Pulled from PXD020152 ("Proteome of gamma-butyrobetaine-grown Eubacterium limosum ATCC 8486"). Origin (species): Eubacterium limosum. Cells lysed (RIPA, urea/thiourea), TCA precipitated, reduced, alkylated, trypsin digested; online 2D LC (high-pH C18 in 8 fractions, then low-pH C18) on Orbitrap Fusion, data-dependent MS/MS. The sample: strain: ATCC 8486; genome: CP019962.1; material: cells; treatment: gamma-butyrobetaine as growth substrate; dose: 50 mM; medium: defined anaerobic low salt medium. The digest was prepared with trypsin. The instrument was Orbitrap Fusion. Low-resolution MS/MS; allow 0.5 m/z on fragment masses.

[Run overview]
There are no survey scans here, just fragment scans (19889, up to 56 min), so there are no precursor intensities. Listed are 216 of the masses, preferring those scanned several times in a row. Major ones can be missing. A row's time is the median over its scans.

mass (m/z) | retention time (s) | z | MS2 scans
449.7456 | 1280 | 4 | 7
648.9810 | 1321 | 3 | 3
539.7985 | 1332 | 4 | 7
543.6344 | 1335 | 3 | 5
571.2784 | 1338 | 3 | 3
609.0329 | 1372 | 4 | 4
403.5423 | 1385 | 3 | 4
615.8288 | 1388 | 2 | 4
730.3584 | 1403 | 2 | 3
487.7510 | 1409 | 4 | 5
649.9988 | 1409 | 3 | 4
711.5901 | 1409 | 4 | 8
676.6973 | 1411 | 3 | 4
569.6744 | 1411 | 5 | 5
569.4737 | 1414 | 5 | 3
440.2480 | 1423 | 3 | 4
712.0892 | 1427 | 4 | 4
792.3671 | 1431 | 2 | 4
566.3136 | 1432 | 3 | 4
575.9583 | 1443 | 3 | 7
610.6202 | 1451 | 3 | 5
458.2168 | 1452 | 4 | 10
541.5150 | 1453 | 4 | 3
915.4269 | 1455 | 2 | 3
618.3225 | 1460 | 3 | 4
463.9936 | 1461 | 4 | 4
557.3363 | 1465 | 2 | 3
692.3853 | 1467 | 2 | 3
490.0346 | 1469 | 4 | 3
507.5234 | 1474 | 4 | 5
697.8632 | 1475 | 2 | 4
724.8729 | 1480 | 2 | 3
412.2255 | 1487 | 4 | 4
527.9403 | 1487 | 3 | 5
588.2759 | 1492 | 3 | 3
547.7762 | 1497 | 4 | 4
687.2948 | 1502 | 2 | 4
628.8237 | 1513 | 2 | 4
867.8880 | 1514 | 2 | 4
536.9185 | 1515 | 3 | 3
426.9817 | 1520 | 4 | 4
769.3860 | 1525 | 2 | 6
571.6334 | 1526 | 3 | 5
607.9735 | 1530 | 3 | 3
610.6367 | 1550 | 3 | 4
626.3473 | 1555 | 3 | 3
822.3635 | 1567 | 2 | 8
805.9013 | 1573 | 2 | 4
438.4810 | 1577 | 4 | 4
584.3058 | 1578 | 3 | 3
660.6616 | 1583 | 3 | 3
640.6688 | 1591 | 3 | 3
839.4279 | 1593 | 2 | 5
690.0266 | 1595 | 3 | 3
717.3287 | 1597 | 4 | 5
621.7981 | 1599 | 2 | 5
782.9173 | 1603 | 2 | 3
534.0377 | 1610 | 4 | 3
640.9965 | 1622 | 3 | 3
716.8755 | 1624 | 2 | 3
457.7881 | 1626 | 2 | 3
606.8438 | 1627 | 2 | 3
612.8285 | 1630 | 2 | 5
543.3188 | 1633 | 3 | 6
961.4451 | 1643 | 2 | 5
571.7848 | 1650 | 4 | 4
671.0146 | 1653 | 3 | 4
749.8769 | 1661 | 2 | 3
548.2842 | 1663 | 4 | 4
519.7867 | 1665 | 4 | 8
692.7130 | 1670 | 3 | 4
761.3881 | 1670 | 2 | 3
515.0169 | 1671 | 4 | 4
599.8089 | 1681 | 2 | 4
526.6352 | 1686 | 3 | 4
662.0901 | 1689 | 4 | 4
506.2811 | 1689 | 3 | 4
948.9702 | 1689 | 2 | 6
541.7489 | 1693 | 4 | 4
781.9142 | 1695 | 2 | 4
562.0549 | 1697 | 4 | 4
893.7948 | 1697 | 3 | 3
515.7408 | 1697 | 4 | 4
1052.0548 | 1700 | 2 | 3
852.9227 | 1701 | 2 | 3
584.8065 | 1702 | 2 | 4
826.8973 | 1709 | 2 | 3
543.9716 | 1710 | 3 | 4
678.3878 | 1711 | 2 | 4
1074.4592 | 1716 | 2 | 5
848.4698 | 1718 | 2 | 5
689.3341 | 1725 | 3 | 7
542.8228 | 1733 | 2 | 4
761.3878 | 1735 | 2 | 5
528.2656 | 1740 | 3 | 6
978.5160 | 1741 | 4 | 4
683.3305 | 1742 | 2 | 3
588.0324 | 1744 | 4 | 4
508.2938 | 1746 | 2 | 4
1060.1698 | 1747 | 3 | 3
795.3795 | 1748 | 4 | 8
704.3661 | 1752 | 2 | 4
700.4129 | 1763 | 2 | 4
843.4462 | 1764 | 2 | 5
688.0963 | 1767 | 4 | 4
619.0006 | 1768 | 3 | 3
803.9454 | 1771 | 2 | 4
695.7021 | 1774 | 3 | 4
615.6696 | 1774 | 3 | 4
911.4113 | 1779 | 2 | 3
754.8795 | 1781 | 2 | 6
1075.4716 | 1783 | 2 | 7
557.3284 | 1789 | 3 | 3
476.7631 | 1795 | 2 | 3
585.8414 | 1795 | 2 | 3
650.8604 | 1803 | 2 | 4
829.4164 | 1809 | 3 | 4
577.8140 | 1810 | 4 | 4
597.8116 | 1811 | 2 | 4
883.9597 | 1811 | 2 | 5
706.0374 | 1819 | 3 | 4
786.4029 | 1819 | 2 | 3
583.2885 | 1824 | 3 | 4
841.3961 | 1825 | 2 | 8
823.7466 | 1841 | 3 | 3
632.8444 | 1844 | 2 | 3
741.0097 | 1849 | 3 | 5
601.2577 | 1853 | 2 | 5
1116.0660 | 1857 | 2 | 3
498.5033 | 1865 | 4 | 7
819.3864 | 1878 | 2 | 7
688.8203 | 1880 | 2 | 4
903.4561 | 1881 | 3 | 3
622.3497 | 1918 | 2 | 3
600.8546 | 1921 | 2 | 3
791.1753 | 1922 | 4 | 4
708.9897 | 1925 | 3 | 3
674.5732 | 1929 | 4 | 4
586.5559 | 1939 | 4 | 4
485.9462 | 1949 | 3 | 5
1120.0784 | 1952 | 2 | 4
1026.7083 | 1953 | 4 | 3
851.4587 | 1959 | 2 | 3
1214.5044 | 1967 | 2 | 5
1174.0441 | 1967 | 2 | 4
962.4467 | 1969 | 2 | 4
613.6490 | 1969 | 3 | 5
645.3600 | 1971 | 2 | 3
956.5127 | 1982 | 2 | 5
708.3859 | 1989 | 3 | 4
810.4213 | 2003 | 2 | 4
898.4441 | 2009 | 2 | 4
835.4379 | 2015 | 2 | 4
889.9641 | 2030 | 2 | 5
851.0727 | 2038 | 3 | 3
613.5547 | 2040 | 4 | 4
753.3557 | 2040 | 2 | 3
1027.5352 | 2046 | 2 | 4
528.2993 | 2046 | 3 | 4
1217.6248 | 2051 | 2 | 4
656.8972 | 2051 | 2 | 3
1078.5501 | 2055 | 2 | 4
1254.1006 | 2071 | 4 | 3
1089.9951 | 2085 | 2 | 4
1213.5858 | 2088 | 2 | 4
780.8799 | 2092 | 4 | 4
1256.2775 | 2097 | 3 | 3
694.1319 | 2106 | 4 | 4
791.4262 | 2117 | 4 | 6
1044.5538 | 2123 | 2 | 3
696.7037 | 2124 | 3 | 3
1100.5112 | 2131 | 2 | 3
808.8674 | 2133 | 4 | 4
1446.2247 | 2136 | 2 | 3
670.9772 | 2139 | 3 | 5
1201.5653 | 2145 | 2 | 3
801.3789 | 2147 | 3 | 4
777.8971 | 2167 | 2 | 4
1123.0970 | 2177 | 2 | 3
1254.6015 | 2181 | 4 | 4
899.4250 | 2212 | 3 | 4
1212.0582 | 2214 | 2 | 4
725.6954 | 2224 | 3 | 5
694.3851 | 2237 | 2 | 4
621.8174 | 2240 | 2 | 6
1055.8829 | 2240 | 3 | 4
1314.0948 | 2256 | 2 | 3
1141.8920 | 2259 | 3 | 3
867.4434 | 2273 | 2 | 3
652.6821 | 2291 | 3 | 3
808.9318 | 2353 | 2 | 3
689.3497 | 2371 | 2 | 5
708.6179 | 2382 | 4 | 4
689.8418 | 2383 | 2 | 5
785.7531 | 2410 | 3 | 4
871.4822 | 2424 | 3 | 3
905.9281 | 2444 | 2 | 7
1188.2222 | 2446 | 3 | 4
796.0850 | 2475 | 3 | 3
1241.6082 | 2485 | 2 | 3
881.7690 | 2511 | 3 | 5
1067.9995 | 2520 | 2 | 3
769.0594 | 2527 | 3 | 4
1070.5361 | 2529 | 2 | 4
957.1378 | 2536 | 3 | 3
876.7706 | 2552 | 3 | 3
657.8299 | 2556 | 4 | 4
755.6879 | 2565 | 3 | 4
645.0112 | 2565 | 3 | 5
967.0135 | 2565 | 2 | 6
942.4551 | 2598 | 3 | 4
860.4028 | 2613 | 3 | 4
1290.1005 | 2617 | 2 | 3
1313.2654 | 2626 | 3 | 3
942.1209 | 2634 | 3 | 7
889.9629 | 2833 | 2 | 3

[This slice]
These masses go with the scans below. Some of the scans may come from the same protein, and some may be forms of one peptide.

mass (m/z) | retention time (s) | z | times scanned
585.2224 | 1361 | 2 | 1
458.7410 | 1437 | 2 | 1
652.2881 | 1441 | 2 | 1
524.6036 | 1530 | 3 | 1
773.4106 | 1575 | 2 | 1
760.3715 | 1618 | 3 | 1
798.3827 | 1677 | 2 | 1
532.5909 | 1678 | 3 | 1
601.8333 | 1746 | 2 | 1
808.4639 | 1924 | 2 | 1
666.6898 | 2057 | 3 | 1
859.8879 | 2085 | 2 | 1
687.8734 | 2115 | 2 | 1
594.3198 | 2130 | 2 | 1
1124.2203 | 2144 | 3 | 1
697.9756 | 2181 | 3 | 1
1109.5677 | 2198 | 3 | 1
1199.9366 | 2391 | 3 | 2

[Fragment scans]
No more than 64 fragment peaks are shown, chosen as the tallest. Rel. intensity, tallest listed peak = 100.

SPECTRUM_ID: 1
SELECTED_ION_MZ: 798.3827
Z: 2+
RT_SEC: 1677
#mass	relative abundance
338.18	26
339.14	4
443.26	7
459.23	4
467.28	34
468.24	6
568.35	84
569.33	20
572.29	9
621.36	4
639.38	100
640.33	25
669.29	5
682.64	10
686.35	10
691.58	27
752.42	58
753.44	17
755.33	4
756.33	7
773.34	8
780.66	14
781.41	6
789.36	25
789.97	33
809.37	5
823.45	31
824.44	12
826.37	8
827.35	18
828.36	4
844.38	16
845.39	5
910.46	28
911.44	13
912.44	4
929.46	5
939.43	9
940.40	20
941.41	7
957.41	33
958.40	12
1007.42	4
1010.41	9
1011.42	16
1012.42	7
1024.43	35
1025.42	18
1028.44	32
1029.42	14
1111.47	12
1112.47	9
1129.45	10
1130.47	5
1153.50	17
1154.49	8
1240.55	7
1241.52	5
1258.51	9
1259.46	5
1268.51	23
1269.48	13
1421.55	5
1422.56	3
Proposed peptide: VDIDENSALATEYR (99%)
Fragment assignments: y2 338.18, y3 467.28, y4 568.35, y5 639.38, y6 752.42, y7 823.45, y8 910.46, y9 1024.43, y10 1153.50, y11 1268.51, y12++ 691.58, b4 443.26, b5 572.29, b6 686.35, b7 773.34, b8 844.38, b9 957.41, b10 1028.44, b11 1129.45, b12 1258.51, b13 1421.55, y5-H2O 621.36, y9-NH3 1007.42, b6-NH3 669.29, b7-H2O 755.33, b7-NH3 756.33, b8-H2O 826.37, b8-NH3 827.35, b9-H2O 939.43, b9-NH3 940.40, b10-H2O 1010.41, b10-NH3 1011.42, b11-H2O 1111.47, b12-H2O 1240.55, a9 929.46, prec-H2O++ 789.36, y3 M+1 468.24, y4 M+1 569.33, y5 M+1 640.33, y6 M+1 753.44, y7 M+1 824.44, b8-NH3 M+1 828.36, b8 M+1 845.39, y8 M+1 911.44, b9-NH3 M+1 941.41, b9 M+1 958.40, b10-NH3 M+1 1012.42, y9 M+1 1025.42, b10 M+1 1029.42, b11 M+1 1130.47, y10 M+1 1154.49, b12 M+1 1259.46, y11 M+1 1269.48, b13 M+1 1422.56

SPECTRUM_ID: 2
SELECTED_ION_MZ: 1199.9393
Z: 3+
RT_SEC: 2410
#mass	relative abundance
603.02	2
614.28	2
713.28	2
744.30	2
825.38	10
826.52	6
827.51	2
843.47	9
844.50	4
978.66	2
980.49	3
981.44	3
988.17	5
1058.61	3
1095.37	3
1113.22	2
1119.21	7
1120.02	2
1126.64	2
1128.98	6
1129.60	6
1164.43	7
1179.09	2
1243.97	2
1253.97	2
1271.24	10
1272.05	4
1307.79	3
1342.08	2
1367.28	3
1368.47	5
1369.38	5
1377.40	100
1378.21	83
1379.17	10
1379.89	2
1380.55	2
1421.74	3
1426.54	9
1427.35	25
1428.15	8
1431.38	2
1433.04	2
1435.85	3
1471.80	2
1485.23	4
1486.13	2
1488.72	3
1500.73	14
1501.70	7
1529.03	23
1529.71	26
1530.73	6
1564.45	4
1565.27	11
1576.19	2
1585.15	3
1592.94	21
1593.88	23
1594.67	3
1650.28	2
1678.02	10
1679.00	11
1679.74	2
Proposed peptide: unidentified

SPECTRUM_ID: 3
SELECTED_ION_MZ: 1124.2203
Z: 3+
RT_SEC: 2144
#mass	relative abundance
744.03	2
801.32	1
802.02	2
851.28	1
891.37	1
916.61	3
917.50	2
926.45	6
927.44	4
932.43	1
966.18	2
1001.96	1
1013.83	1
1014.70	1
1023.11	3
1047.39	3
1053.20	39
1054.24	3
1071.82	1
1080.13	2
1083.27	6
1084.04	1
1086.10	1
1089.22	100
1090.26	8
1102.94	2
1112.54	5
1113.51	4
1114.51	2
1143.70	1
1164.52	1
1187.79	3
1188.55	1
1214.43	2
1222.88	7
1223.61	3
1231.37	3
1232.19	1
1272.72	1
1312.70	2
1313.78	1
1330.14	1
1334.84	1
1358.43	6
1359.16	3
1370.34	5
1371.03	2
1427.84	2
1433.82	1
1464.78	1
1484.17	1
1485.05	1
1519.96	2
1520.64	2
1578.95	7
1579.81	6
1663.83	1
Proposed peptide: AESPVIPEIAEPAEAVANDPEPVEDTPSQGRR (35%)
Fragment assignments: y8 916.61, y11-H2O 1223.61, y8 M+1 917.50

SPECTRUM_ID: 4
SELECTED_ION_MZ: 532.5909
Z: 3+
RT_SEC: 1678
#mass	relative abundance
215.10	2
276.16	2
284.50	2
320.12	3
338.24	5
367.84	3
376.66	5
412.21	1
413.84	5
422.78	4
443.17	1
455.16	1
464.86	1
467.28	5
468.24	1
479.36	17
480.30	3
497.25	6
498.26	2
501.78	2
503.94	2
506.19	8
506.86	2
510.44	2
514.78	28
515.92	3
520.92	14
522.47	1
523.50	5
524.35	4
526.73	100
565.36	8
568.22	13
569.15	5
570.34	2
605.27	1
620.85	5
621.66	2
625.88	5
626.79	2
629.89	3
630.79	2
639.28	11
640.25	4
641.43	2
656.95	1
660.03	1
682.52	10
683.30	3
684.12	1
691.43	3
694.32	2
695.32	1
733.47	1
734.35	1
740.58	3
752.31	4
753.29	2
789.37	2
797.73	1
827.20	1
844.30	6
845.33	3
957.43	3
The same neutral mass as scan 1, in a different charge state and at about the same time. The peaks in common include that scan's b8, b9, y2, y3, y4, y5, y6 and y12++.
Proposed peptide: VDIDENSALATEYR (99%)
Fragment assignments: y2 338.24, y3 467.28, y4 568.22, y5 639.28, y6 752.31, y6++ 376.66, y12++ 691.43, b8 844.30, b8++ 422.78, b9 957.43, b9++ 479.36, b10++ 514.78, b11++ 565.36, b12++ 629.89, y12-H2O++ 682.52, b12-H2O++ 620.85, b10-H2O++ or b10-NH3++ 506.19, prec-H2O+++ 526.73, y3 M+1 468.24, y4 M+1 569.15, y5 M+1 640.25, y6 M+1 753.29, b8 M+1 845.33

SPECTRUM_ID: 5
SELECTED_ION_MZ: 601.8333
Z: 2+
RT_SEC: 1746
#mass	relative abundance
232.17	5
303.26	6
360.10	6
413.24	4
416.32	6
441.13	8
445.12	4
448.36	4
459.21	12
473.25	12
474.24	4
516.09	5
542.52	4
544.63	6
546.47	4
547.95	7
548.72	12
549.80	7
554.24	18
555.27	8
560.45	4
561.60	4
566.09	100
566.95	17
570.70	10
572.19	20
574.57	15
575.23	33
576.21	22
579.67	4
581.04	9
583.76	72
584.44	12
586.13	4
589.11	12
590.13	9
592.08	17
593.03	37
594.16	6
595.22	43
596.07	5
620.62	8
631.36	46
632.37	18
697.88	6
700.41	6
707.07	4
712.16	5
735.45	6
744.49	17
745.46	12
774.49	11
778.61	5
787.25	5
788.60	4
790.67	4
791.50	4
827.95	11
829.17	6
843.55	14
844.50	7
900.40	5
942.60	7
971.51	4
Proposed peptide: EMVVIGTGLAGR (99%)
Fragment assignments: y2 232.17, y3 303.26, y4 416.32, y5 473.25, y7 631.36, y8 744.49, y9 843.55, y10 942.60, b3 360.10, b4 459.21, b5 572.19, b9 900.40, b10 971.51, b4-H2O 441.13, b5-H2O 554.24, prec-H2O++ 593.03, y5 M+1 474.24, b5-H2O M+1 555.27, y7 M+1 632.37, y9 M+1 844.50

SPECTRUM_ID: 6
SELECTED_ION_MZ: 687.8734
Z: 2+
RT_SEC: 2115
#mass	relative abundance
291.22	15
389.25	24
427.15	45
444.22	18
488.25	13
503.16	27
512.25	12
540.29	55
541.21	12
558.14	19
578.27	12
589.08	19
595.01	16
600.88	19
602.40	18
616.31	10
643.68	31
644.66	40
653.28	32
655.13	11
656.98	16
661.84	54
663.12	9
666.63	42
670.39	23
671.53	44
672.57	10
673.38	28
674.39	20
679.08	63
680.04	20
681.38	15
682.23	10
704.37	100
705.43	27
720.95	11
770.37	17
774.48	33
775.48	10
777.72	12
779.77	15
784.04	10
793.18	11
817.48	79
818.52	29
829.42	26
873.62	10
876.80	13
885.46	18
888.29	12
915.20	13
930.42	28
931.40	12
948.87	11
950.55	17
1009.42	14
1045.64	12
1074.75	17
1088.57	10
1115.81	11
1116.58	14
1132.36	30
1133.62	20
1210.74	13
Proposed peptide: ELSDLLDTVEIK (99%)
Fragment assignments: y3 389.25, y4 488.25, y6 704.37, y7 817.48, y8 930.42, y9 1045.64, y10 1132.36, b5 558.14, b6 671.53, b4-H2O 427.15, b5-H2O 540.29, b6-H2O 653.28, b11-H2O 1210.74, prec-H2O++ 679.08, b5-H2O M+1 541.21, b6 M+1 672.57, y6 M+1 705.43, y7 M+1 818.52, y8 M+1 931.40

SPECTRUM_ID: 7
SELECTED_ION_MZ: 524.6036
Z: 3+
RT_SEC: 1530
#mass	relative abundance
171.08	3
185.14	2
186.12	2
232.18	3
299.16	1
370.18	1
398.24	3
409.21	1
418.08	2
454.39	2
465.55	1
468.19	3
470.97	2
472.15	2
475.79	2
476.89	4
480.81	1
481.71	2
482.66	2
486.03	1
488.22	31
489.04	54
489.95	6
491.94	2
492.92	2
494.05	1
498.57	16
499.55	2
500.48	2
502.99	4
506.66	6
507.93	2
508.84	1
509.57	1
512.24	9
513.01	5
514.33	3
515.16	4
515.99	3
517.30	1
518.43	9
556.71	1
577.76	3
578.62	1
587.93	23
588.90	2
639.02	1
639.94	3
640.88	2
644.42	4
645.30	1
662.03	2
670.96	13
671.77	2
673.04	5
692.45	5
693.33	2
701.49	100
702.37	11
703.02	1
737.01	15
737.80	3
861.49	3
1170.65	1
Proposed peptide: VAGGLFNTHSAVADGR (99%)
Fragment assignments: y2 232.18, y4 418.08, y10++ 514.33, y11++ 587.93, y12++ 644.42, y13++ 673.04, y14++ 701.49, y14+++ 468.19, y15++ 737.01, b2 171.08, b5 398.24, b12++ 577.76, b14++ 670.96, y14-H2O++ 692.45

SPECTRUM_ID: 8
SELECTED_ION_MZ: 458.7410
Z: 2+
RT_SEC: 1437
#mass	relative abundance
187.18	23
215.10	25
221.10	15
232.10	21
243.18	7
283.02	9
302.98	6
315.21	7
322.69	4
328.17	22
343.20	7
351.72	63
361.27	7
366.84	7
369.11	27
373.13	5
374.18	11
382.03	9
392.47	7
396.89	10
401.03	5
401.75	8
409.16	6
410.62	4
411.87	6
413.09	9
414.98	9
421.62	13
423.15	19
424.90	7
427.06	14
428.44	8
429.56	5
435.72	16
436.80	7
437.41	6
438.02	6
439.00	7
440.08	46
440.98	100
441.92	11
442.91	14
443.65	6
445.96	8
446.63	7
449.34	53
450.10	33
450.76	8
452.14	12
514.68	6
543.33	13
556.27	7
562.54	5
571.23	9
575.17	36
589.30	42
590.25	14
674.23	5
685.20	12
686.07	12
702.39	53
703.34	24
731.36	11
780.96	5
Proposed peptide: DVIEVEGR (99%)
Fragment assignments: y2 232.10, y3 361.27, y5 589.30, y6 702.39, y6++ 351.72, b2 215.10, b3 328.17, b5 556.27, y5-H2O 571.23, a2 187.18, prec-H2O++ 449.34, y5 M+1 590.25, y6 M+1 703.34

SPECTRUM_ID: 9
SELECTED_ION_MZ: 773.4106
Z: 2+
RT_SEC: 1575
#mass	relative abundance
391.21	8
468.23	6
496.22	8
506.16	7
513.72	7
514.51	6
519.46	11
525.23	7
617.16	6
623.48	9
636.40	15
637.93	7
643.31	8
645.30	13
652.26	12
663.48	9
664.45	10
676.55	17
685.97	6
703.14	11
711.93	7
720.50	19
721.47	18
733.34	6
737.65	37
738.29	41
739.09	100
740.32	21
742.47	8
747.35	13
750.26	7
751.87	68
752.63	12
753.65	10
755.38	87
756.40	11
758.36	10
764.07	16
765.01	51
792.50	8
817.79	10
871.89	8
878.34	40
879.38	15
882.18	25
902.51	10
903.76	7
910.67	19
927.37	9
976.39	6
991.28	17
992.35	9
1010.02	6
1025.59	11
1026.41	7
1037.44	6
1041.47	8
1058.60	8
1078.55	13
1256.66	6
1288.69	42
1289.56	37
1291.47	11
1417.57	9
Proposed peptide: KEPLSITTGLSEDR (99%)
Fragment assignments: y4 506.16, y6 676.55, y8 878.34, y9 991.28, y9++ 496.22, y10 1078.55, y12 1288.69, y13 1417.57, b4 468.23, b9 927.37, b12 1256.66, y8 M+1 879.38, y9 M+1 992.35, y12 M+1 1289.56

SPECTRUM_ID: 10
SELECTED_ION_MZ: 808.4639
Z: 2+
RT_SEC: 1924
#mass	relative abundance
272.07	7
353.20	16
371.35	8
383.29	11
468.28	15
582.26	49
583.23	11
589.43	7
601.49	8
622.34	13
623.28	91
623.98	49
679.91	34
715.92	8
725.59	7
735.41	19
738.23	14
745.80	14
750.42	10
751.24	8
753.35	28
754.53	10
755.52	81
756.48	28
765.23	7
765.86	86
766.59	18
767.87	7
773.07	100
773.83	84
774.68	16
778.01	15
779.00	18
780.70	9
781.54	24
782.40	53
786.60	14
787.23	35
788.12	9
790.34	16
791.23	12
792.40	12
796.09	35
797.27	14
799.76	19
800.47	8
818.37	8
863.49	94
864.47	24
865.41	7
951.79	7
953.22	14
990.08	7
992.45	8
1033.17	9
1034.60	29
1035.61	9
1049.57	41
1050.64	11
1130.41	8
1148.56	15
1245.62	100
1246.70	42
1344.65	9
Proposed peptide: GLSLPVGEPAINPVPR (99%)
Fragment assignments: y2 272.07, y5 582.26, y8 863.49, y9 992.45, y10 1049.57, y12 1245.62, y12++ 623.28, y13++ 679.91, b8 753.35, b11 1034.60, b14 1344.65, b8-H2O 735.41, b4-H2O or y3-H2O 353.20, y4 or b5 468.28, y11 or b12 1148.56, y5 M+1 583.23, b8 M+1 754.53, y8 M+1 864.47, b11 M+1 1035.61, y10 M+1 1050.64, y12 M+1 1246.70

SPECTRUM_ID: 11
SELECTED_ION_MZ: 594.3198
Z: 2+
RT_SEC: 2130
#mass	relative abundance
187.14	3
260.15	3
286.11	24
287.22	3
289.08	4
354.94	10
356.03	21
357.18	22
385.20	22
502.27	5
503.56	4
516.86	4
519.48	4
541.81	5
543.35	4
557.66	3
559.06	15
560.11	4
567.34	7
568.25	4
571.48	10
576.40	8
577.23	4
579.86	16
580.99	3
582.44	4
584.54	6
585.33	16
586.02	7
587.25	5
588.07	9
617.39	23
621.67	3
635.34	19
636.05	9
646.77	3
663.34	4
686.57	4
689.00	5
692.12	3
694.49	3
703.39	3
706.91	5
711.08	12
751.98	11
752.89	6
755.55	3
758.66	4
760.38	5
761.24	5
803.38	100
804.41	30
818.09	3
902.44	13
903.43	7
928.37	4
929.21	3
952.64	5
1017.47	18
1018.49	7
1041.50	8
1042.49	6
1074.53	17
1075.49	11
Proposed peptide: IGDVWDEILK (99%)
Fragment assignments: y2 260.15, y4 502.27, y5 617.39, y6 803.38, y7 902.44, y8 1017.47, y9 1074.53, b3 286.11, b4 385.20, b8 928.37, b9 1041.50, a4 357.18, prec-H2O++ 585.33, y6 M+1 804.41, y7 M+1 903.43, y8 M+1 1018.49, b9 M+1 1042.49, y9 M+1 1075.49

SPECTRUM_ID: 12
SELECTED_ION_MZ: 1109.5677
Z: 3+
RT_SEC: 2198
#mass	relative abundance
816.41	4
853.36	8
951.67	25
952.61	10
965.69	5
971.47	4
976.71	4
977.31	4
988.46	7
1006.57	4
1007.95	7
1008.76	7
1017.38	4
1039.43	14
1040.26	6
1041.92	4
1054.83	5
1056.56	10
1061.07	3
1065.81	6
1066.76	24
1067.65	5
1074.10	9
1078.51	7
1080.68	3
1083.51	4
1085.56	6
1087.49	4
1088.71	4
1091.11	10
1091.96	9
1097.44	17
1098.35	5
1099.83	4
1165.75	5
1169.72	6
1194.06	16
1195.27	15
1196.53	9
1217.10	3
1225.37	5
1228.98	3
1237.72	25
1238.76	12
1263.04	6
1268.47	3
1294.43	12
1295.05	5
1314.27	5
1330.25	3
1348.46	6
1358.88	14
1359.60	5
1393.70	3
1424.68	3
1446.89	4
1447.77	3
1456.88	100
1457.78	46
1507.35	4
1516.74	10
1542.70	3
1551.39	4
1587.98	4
Proposed peptide: none found

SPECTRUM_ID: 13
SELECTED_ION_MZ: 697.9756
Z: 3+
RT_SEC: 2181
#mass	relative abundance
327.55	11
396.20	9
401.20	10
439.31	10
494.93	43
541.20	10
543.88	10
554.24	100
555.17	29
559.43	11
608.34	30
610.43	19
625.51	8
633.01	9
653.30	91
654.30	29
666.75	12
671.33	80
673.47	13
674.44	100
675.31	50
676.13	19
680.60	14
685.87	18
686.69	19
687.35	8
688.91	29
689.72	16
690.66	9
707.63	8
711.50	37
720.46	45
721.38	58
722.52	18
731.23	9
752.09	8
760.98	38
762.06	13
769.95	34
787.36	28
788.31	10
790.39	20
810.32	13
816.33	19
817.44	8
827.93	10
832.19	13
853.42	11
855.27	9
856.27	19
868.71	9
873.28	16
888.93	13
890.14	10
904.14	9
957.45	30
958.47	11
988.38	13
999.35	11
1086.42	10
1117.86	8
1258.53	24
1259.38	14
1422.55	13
Proposed peptide: EWLDHFFEN(+0.98)GYVDTYR (99%)
Fragment assignments: y3 439.31, y4 554.24, y5 653.30, y6 816.33, y7 873.28, y8 988.38, y8++ 494.93, y9++ 559.43, y10++ 633.01, y13++ 832.19, y14++ 888.93, b9++ 610.43, b11++ 720.46, b12++ 769.95, y7-NH3 856.27, b6-H2O 810.32, b7-H2O 957.45, b8-H2O 1086.42, b10-H2O 1258.53, b11-H2O++ 711.50, b12-H2O++ 760.98, a3 401.20, y4 M+1 555.17, y5 M+1 654.30, y6 M+1 817.44, b7-H2O M+1 958.47, b10-H2O M+1 1259.38

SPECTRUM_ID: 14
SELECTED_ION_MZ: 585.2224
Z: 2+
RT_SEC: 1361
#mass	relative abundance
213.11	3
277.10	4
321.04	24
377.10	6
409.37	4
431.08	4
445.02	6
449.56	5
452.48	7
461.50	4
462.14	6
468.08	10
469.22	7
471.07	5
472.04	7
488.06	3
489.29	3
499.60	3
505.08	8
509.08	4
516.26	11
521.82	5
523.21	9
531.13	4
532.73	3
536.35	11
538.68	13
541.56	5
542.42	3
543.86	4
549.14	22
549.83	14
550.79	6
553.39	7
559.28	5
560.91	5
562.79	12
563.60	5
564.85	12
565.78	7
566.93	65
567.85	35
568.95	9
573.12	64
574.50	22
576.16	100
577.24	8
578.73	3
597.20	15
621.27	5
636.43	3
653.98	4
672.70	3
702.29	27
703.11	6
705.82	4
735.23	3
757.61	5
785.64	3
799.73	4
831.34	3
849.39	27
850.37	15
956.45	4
Proposed peptide: C(+57.02)C(+57.02)FEGPEDR (99%)
Fragment assignments: y4 516.26, y5 573.12, y6 702.29, y7 849.39, y8++ 505.08, b2 321.04, b3 468.08, b4 597.20, y7-H2O 831.34, prec-H2O++ 576.16, y6 M+1 703.11, y7 M+1 850.37

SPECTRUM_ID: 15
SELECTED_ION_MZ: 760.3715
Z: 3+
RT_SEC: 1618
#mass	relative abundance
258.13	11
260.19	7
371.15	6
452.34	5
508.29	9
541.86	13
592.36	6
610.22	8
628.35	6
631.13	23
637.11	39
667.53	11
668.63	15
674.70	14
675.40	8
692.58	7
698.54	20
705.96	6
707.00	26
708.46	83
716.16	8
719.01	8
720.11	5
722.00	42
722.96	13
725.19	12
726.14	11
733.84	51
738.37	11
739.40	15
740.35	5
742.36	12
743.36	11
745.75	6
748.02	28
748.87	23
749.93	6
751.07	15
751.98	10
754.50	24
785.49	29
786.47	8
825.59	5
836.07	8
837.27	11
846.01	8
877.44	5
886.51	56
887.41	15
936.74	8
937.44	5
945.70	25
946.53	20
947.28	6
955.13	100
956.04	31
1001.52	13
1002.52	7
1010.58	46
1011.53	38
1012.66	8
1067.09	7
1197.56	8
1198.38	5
Proposed peptide: DAAIHTEVTGSDHC(+57.02)PVSIEIK (99%)
Fragment assignments: y2 260.19, y7 785.49, y13++ 722.00, y15++ 836.07, y16++ 886.51, y17++ 955.13, y17+++ 637.11, y19+++ 698.54, b3 258.13, b5 508.29, b7 738.37, b14++ 748.02, b16++ 846.01, b19++ 1010.58, b20++ 1067.09, y16-H2O++ 877.44, b19-H2O++ 1001.52, b11++ or y9++ 541.86, b18+++ or y17-H2O+++ 631.13, y8 or b18++ 945.70, prec-H2O+++ 754.50, y7 M+1 786.47

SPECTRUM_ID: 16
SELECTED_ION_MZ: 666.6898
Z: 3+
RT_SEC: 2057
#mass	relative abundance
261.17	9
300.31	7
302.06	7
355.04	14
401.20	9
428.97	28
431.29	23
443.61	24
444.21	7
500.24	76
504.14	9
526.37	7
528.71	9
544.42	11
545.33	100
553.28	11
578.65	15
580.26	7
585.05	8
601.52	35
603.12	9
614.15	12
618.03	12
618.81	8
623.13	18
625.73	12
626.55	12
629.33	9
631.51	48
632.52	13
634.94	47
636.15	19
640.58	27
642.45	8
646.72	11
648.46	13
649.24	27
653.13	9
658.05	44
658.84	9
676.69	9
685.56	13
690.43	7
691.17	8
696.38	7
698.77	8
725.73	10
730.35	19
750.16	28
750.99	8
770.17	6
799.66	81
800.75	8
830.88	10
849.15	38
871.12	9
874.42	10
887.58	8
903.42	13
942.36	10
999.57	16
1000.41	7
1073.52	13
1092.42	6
Proposed peptide: DGEVVETLVGLRPESELR (99%)
Fragment assignments: y4 504.14, y7++ 444.21, y8 999.57, y9++ 528.71, y10++ 578.65, y12++ 685.56, y13++ 750.16, y14++ 799.66, y15++ 849.15, b3 302.06, b4 401.20, b6 629.33, b5 or b10++ 500.24, y11++ or b12++ 634.94, y6 or b7 730.35, y17++ or b9 942.36, y8 M+1 1000.41

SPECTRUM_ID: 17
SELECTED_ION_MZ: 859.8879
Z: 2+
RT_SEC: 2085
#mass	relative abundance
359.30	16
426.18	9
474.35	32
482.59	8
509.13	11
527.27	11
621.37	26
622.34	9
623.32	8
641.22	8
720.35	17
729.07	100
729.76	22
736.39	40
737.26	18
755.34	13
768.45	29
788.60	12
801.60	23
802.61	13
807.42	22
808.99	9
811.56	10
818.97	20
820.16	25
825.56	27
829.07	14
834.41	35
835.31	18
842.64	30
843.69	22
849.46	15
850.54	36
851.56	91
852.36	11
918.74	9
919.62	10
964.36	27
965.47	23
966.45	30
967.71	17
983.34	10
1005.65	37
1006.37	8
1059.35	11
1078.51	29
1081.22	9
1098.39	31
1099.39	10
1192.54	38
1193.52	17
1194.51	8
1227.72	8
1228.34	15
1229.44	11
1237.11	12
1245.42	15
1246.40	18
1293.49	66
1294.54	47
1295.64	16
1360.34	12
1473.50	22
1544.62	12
Proposed peptide: DFYTNNDLDFDLAR (99%)
Fragment assignments: y3 359.30, y4 474.35, y5 621.37, y6 736.39, y7 849.46, y8 964.36, y8++ 482.59, y9 1078.51, y10 1192.54, y11 1293.49, y12++ 729.07, b3 426.18, b4 527.27, b5 641.22, b6 755.34, b8 983.34, b9 1098.39, b10 1245.42, b12 1473.50, b13 1544.62, b4-H2O 509.13, prec-H2O++ 850.54, y5 M+1 622.34, b9 M+1 1099.39, y10 M+1 1193.52, y11 M+1 1294.54

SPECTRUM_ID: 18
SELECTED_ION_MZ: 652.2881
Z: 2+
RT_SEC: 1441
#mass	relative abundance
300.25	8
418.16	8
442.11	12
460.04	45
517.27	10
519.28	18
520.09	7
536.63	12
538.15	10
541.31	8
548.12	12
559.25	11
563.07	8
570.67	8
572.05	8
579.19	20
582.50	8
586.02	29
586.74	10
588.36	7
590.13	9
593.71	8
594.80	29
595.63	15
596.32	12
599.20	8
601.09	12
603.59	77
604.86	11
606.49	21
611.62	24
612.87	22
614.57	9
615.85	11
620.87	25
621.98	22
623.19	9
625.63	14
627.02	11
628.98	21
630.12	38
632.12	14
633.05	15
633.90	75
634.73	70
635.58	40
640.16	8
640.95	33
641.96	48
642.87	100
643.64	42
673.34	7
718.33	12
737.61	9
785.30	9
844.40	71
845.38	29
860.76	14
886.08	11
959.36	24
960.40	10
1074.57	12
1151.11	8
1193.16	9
Proposed peptide: DGGDDPDITN(+0.98)GVK (95%)
Fragment assignments: y4 418.16, y5 519.28, y6 632.12, y8 844.40, y9 959.36, y10 1074.57, y12++ 594.80, b5 460.04, b8 785.30, b5-H2O 442.11, prec-H2O++ 642.87, y5 M+1 520.09, y8 M+1 845.38, y9 M+1 960.40

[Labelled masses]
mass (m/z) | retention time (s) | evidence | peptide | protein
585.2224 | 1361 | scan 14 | C(+57.02)C(+57.02)FEGPEDR | Malonyl CoA-acyl carrier protein transacylase (A0AAC9W453)
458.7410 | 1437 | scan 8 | DVIEVEGR | infA
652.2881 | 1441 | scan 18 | DGGDDPDITN(+0.98)GVK | cbiD
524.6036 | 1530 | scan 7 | VAGGLFNTHSAVADGR | cbiD
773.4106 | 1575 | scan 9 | KEPLSITTGLSEDR | Exodeoxyribonuclease III (A0ABT5UP15)
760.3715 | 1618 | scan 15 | DAAIHTEVTGSDHC(+57.02)PVSIEIK | Exodeoxyribonuclease III (A0ABT5UP15)
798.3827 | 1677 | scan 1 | VDIDENSALATEYR | trxA
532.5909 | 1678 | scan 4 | VDIDENSALATEYR | trxA
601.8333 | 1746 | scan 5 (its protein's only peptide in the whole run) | EMVVIGTGLAGR | Mannose-1-phosphate guanyltransferase C-terminal domain-containing protein (A0AAC9QT40) (rests on one peptide)
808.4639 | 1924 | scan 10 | GLSLPVGEPAINPVPR | cbiD
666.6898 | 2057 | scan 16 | DGEVVETLVGLRPESELR | trxA
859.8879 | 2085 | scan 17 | DFYTNNDLDFDLAR | Malonyl CoA-acyl carrier protein transacylase (A0AAC9W453)
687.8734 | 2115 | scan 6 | ELSDLLDTVEIK | Malonyl CoA-acyl carrier protein transacylase (A0AAC9W453)
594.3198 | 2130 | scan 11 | IGDVWDEILK | Uncharacterized protein (A0AAC9QU87)
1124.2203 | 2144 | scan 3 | AESPVIPEIAEPAEAVANDPEPVEDTPSQGRR (only a guess) | Uncharacterized protein (A0AAC9QU87), if the peptide is right
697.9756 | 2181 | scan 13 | EWLDHFFEN(+0.98)GYVDTYR | Exodeoxyribonuclease III (A0ABT5UP15)
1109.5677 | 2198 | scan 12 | not assigned | -
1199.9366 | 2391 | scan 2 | not assigned | -

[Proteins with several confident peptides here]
- Scans 1, 4 and 16: 2 peptides of Thioredoxin (trxA, A0AAC9QRG8). These scans cover residues 56-69 and 81-98 of its 107 residues.
- Scans 6, 14 and 17: 3 peptides of Malonyl CoA-acyl carrier protein transacylase (B2M23_15225, A0AAC9W453). These scans cover residues 30-52 and 207-218 of its 305 residues.
- Scans 7, 10 and 18: 3 peptides of Cobalt-precorrin-5B C(1)-methyltransferase (cbiD, A0ABT5UQF6). These scans cover residues 74-86, 114-129 and 268-283 of its 375 residues.
- Scans 9, 13 and 15: 3 peptides of Exodeoxyribonuclease III (PTZ04_10500, A0ABT5UP15). These scans cover residues 74-87, 176-191 and 233-253 of its 254 residues.